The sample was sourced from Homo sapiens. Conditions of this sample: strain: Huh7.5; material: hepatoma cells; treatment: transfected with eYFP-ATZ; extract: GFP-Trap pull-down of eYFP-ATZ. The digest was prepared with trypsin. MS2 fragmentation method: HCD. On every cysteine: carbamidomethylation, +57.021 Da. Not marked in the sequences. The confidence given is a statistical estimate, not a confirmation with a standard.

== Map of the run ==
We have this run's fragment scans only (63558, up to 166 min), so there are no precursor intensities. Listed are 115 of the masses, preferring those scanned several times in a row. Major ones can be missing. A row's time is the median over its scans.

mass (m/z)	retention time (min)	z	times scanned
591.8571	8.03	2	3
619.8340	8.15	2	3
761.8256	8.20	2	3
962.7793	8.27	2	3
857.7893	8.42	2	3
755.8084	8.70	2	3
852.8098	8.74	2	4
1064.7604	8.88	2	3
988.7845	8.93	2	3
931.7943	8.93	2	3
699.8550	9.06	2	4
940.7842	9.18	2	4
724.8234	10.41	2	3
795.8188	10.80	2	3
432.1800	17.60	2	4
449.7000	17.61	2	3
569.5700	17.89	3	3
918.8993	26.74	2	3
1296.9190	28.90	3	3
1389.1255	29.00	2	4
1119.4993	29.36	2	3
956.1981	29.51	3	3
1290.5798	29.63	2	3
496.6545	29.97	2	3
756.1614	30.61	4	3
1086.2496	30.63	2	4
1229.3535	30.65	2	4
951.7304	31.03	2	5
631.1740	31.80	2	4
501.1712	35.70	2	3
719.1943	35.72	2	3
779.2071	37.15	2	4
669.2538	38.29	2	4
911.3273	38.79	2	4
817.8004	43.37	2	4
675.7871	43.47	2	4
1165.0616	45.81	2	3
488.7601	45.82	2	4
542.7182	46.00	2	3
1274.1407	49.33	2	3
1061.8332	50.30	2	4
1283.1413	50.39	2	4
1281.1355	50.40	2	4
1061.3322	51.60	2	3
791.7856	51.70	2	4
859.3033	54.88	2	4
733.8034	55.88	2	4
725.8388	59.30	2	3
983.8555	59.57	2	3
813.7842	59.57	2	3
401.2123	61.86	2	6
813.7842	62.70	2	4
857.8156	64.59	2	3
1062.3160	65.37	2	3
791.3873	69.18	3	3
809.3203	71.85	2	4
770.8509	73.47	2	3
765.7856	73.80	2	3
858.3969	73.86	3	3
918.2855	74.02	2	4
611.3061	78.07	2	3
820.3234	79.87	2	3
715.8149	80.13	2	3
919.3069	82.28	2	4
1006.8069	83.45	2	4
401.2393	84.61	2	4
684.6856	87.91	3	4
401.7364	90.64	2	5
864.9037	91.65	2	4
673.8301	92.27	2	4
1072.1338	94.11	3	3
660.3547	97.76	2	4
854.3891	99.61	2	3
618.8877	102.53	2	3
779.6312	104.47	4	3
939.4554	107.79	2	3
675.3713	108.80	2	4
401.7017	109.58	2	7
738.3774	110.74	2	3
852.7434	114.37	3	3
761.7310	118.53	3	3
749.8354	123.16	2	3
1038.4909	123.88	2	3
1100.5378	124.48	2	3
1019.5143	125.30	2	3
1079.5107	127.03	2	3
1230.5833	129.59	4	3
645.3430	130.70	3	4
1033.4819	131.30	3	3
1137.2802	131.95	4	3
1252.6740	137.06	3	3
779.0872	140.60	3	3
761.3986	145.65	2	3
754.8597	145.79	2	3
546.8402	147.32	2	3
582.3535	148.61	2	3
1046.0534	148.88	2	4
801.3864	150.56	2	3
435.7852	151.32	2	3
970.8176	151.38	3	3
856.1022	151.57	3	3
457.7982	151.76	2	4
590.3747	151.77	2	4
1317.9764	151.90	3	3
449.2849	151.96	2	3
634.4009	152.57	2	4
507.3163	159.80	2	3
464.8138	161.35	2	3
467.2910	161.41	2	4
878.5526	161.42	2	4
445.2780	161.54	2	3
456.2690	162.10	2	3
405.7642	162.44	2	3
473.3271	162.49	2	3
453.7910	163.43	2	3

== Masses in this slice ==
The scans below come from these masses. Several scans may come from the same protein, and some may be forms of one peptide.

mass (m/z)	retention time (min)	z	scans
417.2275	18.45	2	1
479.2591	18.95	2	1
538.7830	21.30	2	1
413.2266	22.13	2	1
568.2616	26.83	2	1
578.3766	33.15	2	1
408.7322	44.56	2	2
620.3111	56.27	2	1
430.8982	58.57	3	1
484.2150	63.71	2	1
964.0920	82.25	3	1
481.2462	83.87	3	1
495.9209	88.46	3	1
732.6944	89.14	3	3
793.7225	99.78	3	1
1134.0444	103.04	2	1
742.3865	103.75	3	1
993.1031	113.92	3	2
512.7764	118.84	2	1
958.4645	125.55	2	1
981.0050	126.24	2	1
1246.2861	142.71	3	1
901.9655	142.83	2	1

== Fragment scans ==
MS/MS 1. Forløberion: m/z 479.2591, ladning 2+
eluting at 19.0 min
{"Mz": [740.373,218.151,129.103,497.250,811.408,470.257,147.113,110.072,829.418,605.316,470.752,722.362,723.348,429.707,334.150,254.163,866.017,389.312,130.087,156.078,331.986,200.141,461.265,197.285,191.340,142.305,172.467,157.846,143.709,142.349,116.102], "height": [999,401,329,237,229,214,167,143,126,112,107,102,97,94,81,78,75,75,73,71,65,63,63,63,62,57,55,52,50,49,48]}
Possible sequences: {"RPQDKDAK": "98%"}
Annotation: 129.10 -> y1-H2O; 130.09 -> y1-NH3; 147.11 -> y1; 200.14 -> y2-H2O; 218.15 -> y2; 254.16 -> b2; 470.26 -> p-H2O^2; 470.75 -> p-NH3^2; 497.25 -> b4; 722.36 -> b6-H2O; 723.35 -> b6-NH3; 740.37 -> b6; 811.41 -> b7

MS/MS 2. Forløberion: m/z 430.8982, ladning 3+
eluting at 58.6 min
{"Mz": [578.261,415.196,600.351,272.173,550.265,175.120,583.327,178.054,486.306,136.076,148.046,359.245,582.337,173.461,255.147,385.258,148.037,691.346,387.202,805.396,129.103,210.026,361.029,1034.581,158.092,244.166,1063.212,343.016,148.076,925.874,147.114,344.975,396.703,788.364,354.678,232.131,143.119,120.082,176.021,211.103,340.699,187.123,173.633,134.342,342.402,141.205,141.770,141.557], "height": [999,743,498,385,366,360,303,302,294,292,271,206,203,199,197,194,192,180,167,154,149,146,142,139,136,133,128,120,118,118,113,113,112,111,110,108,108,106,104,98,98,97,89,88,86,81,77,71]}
Possible sequences: {"REEYINTLPR": "99%"}
Annotation: 136.08 -> immonium Y; 158.09 -> y1-NH3; 175.12 -> y1; 255.15 -> y2-NH3; 272.17 -> y2; 385.26 -> y3; 387.20 -> a3; 415.20 -> b3; 486.31 -> y4; 550.27 -> a4; 578.26 -> b4; 582.34 -> y5-H2O; 583.33 -> y5-NH3; 600.35 -> y5; 691.35 -> b5; 788.36 -> b6-NH3; 805.40 -> b6

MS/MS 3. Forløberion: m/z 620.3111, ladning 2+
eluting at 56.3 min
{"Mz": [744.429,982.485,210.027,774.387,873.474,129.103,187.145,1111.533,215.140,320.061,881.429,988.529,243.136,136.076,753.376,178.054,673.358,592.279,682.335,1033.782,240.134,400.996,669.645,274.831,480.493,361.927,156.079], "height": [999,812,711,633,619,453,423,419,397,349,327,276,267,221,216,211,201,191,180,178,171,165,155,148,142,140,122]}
Possible sequences: {"KETGAASFLCR": "99%"}
Annotation: 240.13 -> b2-H2O; 682.34 -> y5; 753.38 -> y6; 774.39 -> b8-H2O; 881.43 -> y8; 982.49 -> y9; 1111.53 -> y10

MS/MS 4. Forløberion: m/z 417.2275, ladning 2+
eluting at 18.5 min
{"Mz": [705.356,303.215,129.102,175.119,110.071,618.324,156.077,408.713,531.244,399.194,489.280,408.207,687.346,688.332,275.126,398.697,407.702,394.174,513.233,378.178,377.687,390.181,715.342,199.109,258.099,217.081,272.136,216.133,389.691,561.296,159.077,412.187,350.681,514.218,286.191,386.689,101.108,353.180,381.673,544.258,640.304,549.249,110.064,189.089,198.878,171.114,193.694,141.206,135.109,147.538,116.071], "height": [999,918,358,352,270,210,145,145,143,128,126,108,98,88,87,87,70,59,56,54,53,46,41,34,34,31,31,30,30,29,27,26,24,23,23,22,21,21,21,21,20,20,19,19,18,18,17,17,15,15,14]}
Possible sequences: {"KSEADKR": "99%"}
Annotation: 101.11 -> a1; 175.12 -> y1; 189.09 -> internal SE-CO; 199.11 -> b2-NH3; 216.13 -> b2; 217.08 -> internal SE; 286.19 -> y2-NH3; 303.22 -> y2; 353.18 -> y6^2; 399.19 -> b4-NH3; 408.71 -> p-NH3^2; 489.28 -> y4; 513.23 -> b5-H2O; 514.22 -> b5-NH3; 531.24 -> b5; 618.32 -> y5; 687.35 -> y6-H2O; 688.33 -> y6-NH3; 705.36 -> y6

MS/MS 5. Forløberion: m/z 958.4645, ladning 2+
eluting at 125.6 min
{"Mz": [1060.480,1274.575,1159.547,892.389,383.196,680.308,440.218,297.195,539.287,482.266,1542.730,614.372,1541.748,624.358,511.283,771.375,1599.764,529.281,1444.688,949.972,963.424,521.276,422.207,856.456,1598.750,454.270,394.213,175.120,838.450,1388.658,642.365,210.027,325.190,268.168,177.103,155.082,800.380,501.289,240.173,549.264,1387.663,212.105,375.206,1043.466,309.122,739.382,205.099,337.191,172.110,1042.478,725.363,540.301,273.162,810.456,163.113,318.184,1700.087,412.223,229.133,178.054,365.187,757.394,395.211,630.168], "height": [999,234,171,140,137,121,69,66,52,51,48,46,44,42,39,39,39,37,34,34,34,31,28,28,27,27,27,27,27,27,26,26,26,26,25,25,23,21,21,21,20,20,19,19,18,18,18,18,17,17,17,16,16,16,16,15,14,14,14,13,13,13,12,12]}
Possible sequences: {"GFIGPGIDVPAPDMSTGER": "99%"}
Annotation: 155.08 -> internal GP; 175.12 -> y1; 177.10 -> a2; 205.10 -> b2; 212.11 -> internal GPG; 268.17 -> internal IGP; 318.18 -> b3; 325.19 -> internal IGPG; 375.21 -> b4; 383.20 -> internal PGID; 482.27 -> internal PGIDV; 501.29 -> a6; 529.28 -> b6; 549.26 -> y5; 614.37 -> a7; 624.36 -> b7-H2O; 642.37 -> b7; 680.31 -> y6; 739.38 -> b8-H2O; 757.39 -> b8; 771.38 -> y15^2; 838.45 -> b9-H2O; 856.46 -> b9; 892.39 -> y8; 963.42 -> y9; 1042.48 -> y10-H2O; 1060.48 -> y10; 1159.55 -> y11; 1274.58 -> y12; 1387.66 -> y13; 1388.66 -> y13+i; 1444.69 -> y14; 1541.75 -> y15; 1598.75 -> y16; 1599.76 -> y16+i

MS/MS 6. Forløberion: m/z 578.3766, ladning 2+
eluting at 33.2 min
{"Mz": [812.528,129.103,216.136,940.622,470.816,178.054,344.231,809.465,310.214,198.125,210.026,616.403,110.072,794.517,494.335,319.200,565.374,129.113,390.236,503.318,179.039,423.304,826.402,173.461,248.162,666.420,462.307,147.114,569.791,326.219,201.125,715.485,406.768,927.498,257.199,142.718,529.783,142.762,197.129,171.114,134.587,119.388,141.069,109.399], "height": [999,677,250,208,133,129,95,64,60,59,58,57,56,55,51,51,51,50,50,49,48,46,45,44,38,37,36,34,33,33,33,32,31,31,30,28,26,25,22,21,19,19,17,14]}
Possible sequences: {"SKKPVIIAATK": "99%"}
Annotation: 129.10 -> y1-H2O; 147.11 -> y1; 197.13 -> internal PV; 198.13 -> b2-H2O; 216.14 -> b2; 248.16 -> y2; 257.20 -> internal KK; 310.21 -> internal PVI; 319.20 -> y3; 326.22 -> b3-H2O; 344.23 -> b3; 390.24 -> y4; 406.77 -> y8^2; 462.31 -> y9-NH3^2; 470.82 -> y9^2; 494.34 -> internal PVIIA; 503.32 -> y5; 565.37 -> internal PVIIAA; 616.40 -> y6; 794.52 -> y8-H2O; 812.53 -> y8; 940.62 -> y9

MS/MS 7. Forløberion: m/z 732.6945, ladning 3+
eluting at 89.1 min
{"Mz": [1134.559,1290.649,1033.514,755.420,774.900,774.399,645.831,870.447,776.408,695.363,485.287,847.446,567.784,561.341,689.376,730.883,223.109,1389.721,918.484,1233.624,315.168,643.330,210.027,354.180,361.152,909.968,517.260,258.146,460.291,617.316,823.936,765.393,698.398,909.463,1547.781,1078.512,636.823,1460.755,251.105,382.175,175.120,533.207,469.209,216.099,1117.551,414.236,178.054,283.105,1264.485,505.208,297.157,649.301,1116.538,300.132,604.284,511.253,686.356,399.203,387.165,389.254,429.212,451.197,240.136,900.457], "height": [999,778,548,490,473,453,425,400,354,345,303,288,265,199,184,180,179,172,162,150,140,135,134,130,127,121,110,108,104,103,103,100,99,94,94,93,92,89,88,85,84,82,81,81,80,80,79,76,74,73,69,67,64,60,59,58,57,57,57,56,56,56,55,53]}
Possible sequences: no confident match

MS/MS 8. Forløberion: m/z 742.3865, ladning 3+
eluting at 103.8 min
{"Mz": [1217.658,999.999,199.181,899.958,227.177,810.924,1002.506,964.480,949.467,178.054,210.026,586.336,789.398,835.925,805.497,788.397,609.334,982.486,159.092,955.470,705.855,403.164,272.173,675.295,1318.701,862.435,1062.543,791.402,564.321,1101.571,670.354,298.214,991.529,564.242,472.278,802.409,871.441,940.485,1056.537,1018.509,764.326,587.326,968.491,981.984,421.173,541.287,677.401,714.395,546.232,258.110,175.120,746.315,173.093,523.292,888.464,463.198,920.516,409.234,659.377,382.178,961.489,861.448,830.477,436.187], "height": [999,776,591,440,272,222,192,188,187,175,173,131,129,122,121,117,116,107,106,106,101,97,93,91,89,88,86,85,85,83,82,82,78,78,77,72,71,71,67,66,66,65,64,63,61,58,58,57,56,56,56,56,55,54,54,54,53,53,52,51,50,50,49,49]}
Possible sequences: {"IIAEGAN[-17.0265]GPTTPEADKIFLER": "70%"}
Annotation: 175.12 -> y1; 199.18 -> a2; 227.18 -> b2; 258.11 -> internal AEG; 298.21 -> b3; 564.32 -> y4; 609.33 -> y10^2; 677.40 -> y5; 788.40 -> b9-H2O; 805.50 -> y6; 835.93 -> y15^2; 862.44 -> y16-H2O^2; 871.44 -> y16^2; 899.96 -> y17^2; 920.52 -> y7; 955.47 -> y18-H2O^2; 964.48 -> y18^2; 1000.00 -> y19^2; 1056.54 -> y20^2; 1217.66 -> y10; 1318.70 -> y11

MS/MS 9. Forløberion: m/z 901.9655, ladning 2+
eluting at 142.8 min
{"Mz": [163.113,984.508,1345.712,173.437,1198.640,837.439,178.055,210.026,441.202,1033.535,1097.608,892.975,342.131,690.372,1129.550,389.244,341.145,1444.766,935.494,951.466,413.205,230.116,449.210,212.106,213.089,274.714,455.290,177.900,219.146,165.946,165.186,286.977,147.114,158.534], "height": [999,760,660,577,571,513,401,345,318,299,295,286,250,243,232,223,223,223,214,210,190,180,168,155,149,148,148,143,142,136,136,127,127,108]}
Possible sequences: {"QTEVFTLFFSDVLEK": "99%"}
Annotation: 147.11 -> y1; 212.11 -> b2-H2O; 213.09 -> b2-NH3; 230.12 -> b2; 341.15 -> b3-H2O; 342.13 -> b3-NH3; 389.24 -> y3; 441.20 -> b4-NH3; 690.37 -> y6; 837.44 -> y7; 892.98 -> p-H2O^2; 984.51 -> y8; 1097.61 -> y9; 1198.64 -> y10; 1345.71 -> y11; 1444.77 -> y12

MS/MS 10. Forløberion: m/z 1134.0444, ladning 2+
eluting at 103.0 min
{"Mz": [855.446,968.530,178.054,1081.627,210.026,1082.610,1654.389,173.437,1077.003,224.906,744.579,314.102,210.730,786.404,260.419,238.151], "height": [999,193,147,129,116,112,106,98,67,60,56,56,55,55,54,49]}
Possible sequences: unassigned

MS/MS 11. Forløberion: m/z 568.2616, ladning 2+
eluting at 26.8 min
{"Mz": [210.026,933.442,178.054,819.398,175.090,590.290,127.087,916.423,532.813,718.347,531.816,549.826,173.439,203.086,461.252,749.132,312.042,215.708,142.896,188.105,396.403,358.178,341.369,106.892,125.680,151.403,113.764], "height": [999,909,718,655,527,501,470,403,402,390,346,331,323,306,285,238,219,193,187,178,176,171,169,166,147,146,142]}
Possible sequences: {"AMNTQENATR": "99%"}
Annotation: 175.09 -> a2; 203.09 -> b2; 461.25 -> y4; 590.29 -> y5; 718.35 -> y6; 819.40 -> y7; 916.42 -> y8-NH3; 933.44 -> y8

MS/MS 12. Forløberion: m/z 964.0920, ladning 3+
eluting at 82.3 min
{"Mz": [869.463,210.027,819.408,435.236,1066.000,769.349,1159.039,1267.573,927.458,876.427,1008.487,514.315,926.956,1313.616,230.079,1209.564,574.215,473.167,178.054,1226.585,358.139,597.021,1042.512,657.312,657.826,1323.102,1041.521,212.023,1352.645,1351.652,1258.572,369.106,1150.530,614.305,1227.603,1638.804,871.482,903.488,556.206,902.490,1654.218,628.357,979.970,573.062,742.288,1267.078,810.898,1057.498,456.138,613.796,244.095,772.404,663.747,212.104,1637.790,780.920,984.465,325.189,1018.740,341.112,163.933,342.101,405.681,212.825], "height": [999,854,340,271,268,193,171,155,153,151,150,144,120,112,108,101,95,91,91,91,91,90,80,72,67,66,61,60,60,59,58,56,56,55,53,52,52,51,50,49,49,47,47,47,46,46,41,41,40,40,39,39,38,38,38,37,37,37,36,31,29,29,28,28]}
Possible sequences: {"NDQDTWDYTNPNLSGQGDPGSNPNKR": "99%"}
Annotation: 212.10 -> internal NP; 230.08 -> b2; 244.10 -> internal DQ; 325.19 -> internal PNL; 341.11 -> b3-NH3; 358.14 -> b3; 435.24 -> y8^2; 456.14 -> b4-NH3; 473.17 -> b4; 514.32 -> y4; 556.21 -> b5-H2O; 574.22 -> b5; 613.80 -> y12^2; 628.36 -> y5; 657.31 -> y13^2; 742.29 -> b6-H2O; 772.40 -> y7; 810.90 -> y16-NH3^2; 819.41 -> y16^2; 869.46 -> y8; 876.43 -> y17^2; 926.96 -> y18^2; 927.46 -> y18^2+i; 1008.49 -> y19^2; 1041.52 -> y10; 1057.50 -> y20-NH3^2; 1066.00 -> y20^2; 1150.53 -> y21-NH3^2; 1159.04 -> y21^2; 1209.56 -> y22^2; 1226.59 -> y12; 1258.57 -> y23-NH3^2; 1267.08 -> y23^2; 1313.62 -> y13; 1637.79 -> y16; 1638.80 -> y16+i

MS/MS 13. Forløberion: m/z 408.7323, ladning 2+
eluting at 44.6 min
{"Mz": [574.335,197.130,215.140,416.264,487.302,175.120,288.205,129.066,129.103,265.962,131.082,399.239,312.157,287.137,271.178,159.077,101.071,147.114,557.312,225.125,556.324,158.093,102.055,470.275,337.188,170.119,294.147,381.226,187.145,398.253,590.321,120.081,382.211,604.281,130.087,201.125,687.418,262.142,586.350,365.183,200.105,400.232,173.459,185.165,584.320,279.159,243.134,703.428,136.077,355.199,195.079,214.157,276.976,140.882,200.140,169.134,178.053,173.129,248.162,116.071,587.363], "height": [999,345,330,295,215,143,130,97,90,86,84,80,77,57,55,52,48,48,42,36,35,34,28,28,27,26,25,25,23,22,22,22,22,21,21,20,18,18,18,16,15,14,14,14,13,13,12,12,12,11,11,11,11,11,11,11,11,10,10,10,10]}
Possible sequences: {"EISAQIR": "98%"}
Annotation: 101.07 -> immonium Q; 102.06 -> a1; 131.08 -> internal SA-CO; 158.09 -> y1-NH3; 159.08 -> internal SA; 173.13 -> internal IS-CO; 175.12 -> y1; 200.11 -> internal AQ; 201.13 -> internal IS; 215.14 -> a2; 225.13 -> b2-H2O; 243.13 -> b2; 271.18 -> y2-NH3; 279.16 -> y5-NH3^2; 287.14 -> internal SAQ; 288.21 -> y2; 312.16 -> b3-H2O; 398.25 -> y3-H2O; 399.24 -> y3-NH3; 416.26 -> y3; 470.28 -> y4-NH3; 487.30 -> y4; 556.32 -> y5-H2O; 557.31 -> y5-NH3; 574.34 -> y5; 687.42 -> y6

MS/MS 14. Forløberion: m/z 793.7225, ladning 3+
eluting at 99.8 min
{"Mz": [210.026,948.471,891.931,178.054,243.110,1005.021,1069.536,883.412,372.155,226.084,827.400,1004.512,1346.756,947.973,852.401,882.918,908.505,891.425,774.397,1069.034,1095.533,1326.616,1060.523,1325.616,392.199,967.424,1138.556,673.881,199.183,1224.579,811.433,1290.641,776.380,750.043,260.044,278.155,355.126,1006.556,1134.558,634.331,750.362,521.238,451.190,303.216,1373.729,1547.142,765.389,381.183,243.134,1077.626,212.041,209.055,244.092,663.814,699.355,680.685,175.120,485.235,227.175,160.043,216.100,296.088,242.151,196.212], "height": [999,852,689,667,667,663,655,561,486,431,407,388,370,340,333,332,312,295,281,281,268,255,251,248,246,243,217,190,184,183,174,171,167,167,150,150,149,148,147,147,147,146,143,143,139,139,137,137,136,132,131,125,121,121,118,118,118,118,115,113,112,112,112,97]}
Possible sequences: {"NQELLQSQLTEKDSMIENMK": "99%"}
Annotation: 226.08 -> b2-NH3; 243.11 -> b2; 278.16 -> y2; 355.13 -> b3-NH3; 372.16 -> b3; 392.20 -> y3; 485.24 -> b4; 521.24 -> y4; 634.33 -> y5; 827.40 -> y14^2; 852.40 -> y7; 882.92 -> y15-NH3^2; 883.41 -> y15-NH3^2+i; 891.43 -> y15^2; 947.97 -> y16^2; 967.42 -> y8; 1004.51 -> y17^2; 1005.02 -> y17^2+i; 1060.52 -> y18-NH3^2; 1069.03 -> y18^2; 1069.54 -> y18^2+i; 1095.53 -> y9; 1224.58 -> y10; 1325.62 -> y11; 1326.62 -> y11+i

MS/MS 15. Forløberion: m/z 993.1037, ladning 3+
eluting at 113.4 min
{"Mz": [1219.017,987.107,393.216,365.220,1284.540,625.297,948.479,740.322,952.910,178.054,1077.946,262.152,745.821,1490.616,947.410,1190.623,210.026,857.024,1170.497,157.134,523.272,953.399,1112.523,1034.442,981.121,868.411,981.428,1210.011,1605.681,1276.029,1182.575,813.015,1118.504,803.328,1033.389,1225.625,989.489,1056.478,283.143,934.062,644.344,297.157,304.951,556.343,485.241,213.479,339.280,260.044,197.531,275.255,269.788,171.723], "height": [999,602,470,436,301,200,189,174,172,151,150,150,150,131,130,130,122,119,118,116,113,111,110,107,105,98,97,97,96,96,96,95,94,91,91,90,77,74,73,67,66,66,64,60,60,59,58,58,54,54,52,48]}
Possible sequences: none found

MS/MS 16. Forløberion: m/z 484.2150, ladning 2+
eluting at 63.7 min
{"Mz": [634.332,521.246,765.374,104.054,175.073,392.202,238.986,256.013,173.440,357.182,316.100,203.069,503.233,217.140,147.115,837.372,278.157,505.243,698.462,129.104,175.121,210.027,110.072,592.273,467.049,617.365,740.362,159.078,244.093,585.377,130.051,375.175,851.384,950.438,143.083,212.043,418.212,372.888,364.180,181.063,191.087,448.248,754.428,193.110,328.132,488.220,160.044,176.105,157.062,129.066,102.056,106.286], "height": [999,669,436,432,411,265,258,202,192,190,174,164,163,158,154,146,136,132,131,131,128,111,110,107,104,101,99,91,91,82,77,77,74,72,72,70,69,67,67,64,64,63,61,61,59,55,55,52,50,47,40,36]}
Relative to scan 14, this peptide measures about 1411.73 Da lighter. Shared peaks include scan 14's y2, y3, y4 and y5.
Possible sequences: {"DSMIENMK": "99%"}
Annotation: 102.06 -> immonium E; 104.05 -> immonium M; 129.10 -> y1-H2O; 147.12 -> y1; 175.07 -> a2; 203.07 -> b2; 278.16 -> y2; 316.10 -> b3-H2O; 357.18 -> internal IEN; 375.18 -> y3-NH3; 392.20 -> y3; 488.22 -> internal MIEN; 503.23 -> y4-H2O; 521.25 -> y4; 634.33 -> y5; 765.37 -> y6

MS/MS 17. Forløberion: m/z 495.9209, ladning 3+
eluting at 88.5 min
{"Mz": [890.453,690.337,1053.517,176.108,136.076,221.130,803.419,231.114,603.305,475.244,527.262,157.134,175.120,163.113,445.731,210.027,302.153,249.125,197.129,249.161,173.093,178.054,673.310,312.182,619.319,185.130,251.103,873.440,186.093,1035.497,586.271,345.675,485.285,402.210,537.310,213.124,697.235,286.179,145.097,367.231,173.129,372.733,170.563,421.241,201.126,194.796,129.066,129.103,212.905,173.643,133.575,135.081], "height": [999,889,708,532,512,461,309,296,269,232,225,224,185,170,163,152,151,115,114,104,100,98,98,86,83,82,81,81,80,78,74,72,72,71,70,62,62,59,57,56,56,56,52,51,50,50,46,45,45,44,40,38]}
Possible sequences: {"FTALYSLSQYHR": "99%"}
Annotation: 136.08 -> immonium Y; 145.10 -> internal TA-CO; 157.13 -> internal AL-CO; 173.09 -> internal TA; 173.13 -> internal SL-CO; 175.12 -> y1; 185.13 -> internal AL; 201.13 -> internal SL; 221.13 -> a2; 231.11 -> b2-H2O; 249.13 -> b2; 251.10 -> internal YS; 286.18 -> internal TAL; 302.15 -> y4^2; 312.18 -> y2; 345.68 -> y5^2; 402.21 -> y6^2; 445.73 -> y7^2; 475.24 -> y3; 527.26 -> y8^2; 586.27 -> y4-NH3; 603.31 -> y4; 619.32 -> y10^2; 673.31 -> y5-NH3; 690.34 -> y5; 803.42 -> y6; 890.45 -> y7; 1035.50 -> y8-H2O; 1053.52 -> y8

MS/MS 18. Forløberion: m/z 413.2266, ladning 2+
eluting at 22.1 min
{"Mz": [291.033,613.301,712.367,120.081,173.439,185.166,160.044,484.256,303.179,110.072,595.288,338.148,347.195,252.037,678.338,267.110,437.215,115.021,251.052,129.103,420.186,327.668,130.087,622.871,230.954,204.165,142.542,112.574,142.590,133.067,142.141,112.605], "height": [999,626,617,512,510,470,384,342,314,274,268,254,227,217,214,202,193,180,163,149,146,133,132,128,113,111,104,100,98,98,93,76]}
Possible sequences: {"IVEHAEK": "98%"}
Annotation: 110.07 -> immonium H; 129.10 -> y1-H2O; 130.09 -> y1-NH3; 185.17 -> a2; 338.15 -> internal EHA; 347.20 -> y3; 437.22 -> internal VEHA; 484.26 -> y4; 595.29 -> y5-H2O; 613.30 -> y5; 712.37 -> y6

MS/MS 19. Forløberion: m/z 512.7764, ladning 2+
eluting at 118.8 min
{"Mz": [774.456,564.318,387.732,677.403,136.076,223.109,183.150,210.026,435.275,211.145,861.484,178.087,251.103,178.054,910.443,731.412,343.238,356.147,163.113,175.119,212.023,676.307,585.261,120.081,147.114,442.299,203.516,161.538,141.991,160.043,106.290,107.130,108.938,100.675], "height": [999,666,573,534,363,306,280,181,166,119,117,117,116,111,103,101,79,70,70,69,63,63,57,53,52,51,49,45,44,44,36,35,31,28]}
Possible sequences: {"YSPLEFLR": "99%"}
Annotation: 120.08 -> immonium F; 136.08 -> immonium Y; 175.12 -> y1; 183.15 -> internal PL-CO; 211.15 -> internal PL; 223.11 -> a2; 251.10 -> b2; 387.73 -> y6^2; 435.28 -> y3; 564.32 -> y4; 677.40 -> y5; 774.46 -> y6; 861.48 -> y7

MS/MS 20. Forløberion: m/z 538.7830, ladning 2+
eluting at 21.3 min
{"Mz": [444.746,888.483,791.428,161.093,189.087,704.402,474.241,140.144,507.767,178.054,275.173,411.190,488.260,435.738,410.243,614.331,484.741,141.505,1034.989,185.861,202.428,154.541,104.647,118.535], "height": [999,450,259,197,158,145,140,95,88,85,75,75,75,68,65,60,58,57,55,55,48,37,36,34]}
Possible sequences: {"TSPSSDKVQK": "99%"}
Annotation: 161.09 -> a2; 189.09 -> b2; 275.17 -> y2; 435.74 -> y8-H2O^2; 444.75 -> y8^2; 488.26 -> y9^2; 704.40 -> y6; 791.43 -> y7; 888.48 -> y8

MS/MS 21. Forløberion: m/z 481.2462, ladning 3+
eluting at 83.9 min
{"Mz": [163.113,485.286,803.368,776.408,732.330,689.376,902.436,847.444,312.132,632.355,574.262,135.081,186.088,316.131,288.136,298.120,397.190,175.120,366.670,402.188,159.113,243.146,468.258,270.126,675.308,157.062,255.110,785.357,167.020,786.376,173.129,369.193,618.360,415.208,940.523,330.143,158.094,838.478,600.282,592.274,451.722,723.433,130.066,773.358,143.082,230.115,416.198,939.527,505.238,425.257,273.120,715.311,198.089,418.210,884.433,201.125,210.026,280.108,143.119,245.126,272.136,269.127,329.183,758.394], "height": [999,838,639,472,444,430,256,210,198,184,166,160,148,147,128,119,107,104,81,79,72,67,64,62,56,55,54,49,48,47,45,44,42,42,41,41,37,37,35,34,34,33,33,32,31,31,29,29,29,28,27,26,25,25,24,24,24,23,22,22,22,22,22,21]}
Possible sequences: none found

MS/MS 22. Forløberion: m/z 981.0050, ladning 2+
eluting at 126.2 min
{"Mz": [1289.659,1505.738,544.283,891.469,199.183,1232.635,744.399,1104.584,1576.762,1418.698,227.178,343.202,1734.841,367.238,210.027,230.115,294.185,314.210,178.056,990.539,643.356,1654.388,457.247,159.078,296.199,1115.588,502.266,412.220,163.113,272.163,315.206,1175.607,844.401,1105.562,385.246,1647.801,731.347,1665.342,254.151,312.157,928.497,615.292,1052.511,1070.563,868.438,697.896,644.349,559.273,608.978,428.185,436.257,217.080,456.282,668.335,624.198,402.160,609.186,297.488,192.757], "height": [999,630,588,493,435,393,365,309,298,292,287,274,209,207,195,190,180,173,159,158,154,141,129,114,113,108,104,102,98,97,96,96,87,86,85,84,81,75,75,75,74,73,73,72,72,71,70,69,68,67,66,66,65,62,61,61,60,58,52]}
Possible sequences: {"IISAASEGGANVFTVSYFK": "99%"}
Annotation: 159.08 -> internal SA; 199.18 -> a2; 227.18 -> b2; 230.12 -> internal SAA; 254.15 -> internal ISA-H2O; 272.16 -> internal ISA; 294.19 -> y2; 296.20 -> b3-H2O; 314.21 -> b3; 343.20 -> internal ISAA; 367.24 -> b4-H2O; 385.25 -> b4; 456.28 -> b5; 457.25 -> y3; 544.28 -> y4; 643.36 -> y5; 744.40 -> y6; 891.47 -> y7; 990.54 -> y8; 1070.56 -> b12; 1104.58 -> y9; 1175.61 -> y10; 1232.64 -> y11; 1289.66 -> y12; 1418.70 -> y13; 1505.74 -> y14; 1576.76 -> y15; 1647.80 -> y16; 1734.84 -> y17

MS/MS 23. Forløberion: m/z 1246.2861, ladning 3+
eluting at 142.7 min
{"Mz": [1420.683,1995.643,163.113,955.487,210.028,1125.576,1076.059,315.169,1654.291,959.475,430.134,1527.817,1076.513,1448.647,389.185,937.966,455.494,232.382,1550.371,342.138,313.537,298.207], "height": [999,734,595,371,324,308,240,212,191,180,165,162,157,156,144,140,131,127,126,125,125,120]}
Possible sequences: {"SVQVTESDLGSESELLVTIGATVPTGFEQTAADEVR at M+1": "60%"}
Annotation: 315.17 -> b3; 959.48 -> b9; 1420.68 -> y13; 1448.65 -> b14

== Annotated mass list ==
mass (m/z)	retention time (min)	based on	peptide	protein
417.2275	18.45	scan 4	KSEADKR	ACAT2
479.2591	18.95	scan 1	RPQDKDAK	LONP1
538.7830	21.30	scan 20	TSPSSDKVQK	GGCX
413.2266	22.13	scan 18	IVEHAEK	EFL1
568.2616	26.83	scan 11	AMNTQENATR	ABCB6
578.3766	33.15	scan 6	SKKPVIIAATK	ARHGAP5
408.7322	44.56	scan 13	EISAQIR	MTHFD1 (or a close relative)
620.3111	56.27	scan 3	KETGAASFLCR	TPP2
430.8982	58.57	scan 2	REEYINTLPR	ARHGAP5
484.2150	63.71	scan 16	DSMIENMK	USO1
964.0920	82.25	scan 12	NDQDTWDYTNPNLSGQGDPGSNPNKR	HNRNPL
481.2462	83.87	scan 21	unlabelled	-
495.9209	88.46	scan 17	FTALYSLSQYHR	ARHGAP5
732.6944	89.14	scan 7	unlabelled	-
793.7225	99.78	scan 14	NQELLQSQLTEKDSMIENMK	USO1
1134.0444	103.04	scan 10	unlabelled	-
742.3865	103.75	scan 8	IIAEGAN[-17.0265]GPTTPEADKIFLER (uncertain)	GLUD1 (or a close relative), if the peptide is right
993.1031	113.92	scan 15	unlabelled	-
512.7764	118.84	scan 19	YSPLEFLR	EFL1
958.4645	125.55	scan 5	GFIGPGIDVPAPDMSTGER	GLUD1
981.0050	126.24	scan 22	IISAASEGGANVFTVSYFK	DARS1
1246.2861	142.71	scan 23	SVQVTESDLGSESELLVTIGATVPTGFEQTAADEVR at M+1 (uncertain)	THUMPD3, if the peptide is right
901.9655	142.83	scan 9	QTEVFTLFFSDVLEK	ARHGAP5

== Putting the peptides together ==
- Scans 2, 6, 9 and 17: 4 peptides of Rho GTPase-activating protein 5 (ARHGAP5, Q13017). These scans cover residues 190-200, 335-344 and 915-941 of its 1502 residues.
- Scans 14 and 16: 2 peptides of General vesicular transport factor p115 (USO1, O60763). These scans cover residues 745-764 of its 962 residues.
- Scans 18 and 19: 2 peptides of Elongation factor-like GTPase 1 (EFL1, Q7Z2Z2). These scans cover residues 529-536 and 1106-1112 of its 1120 residues.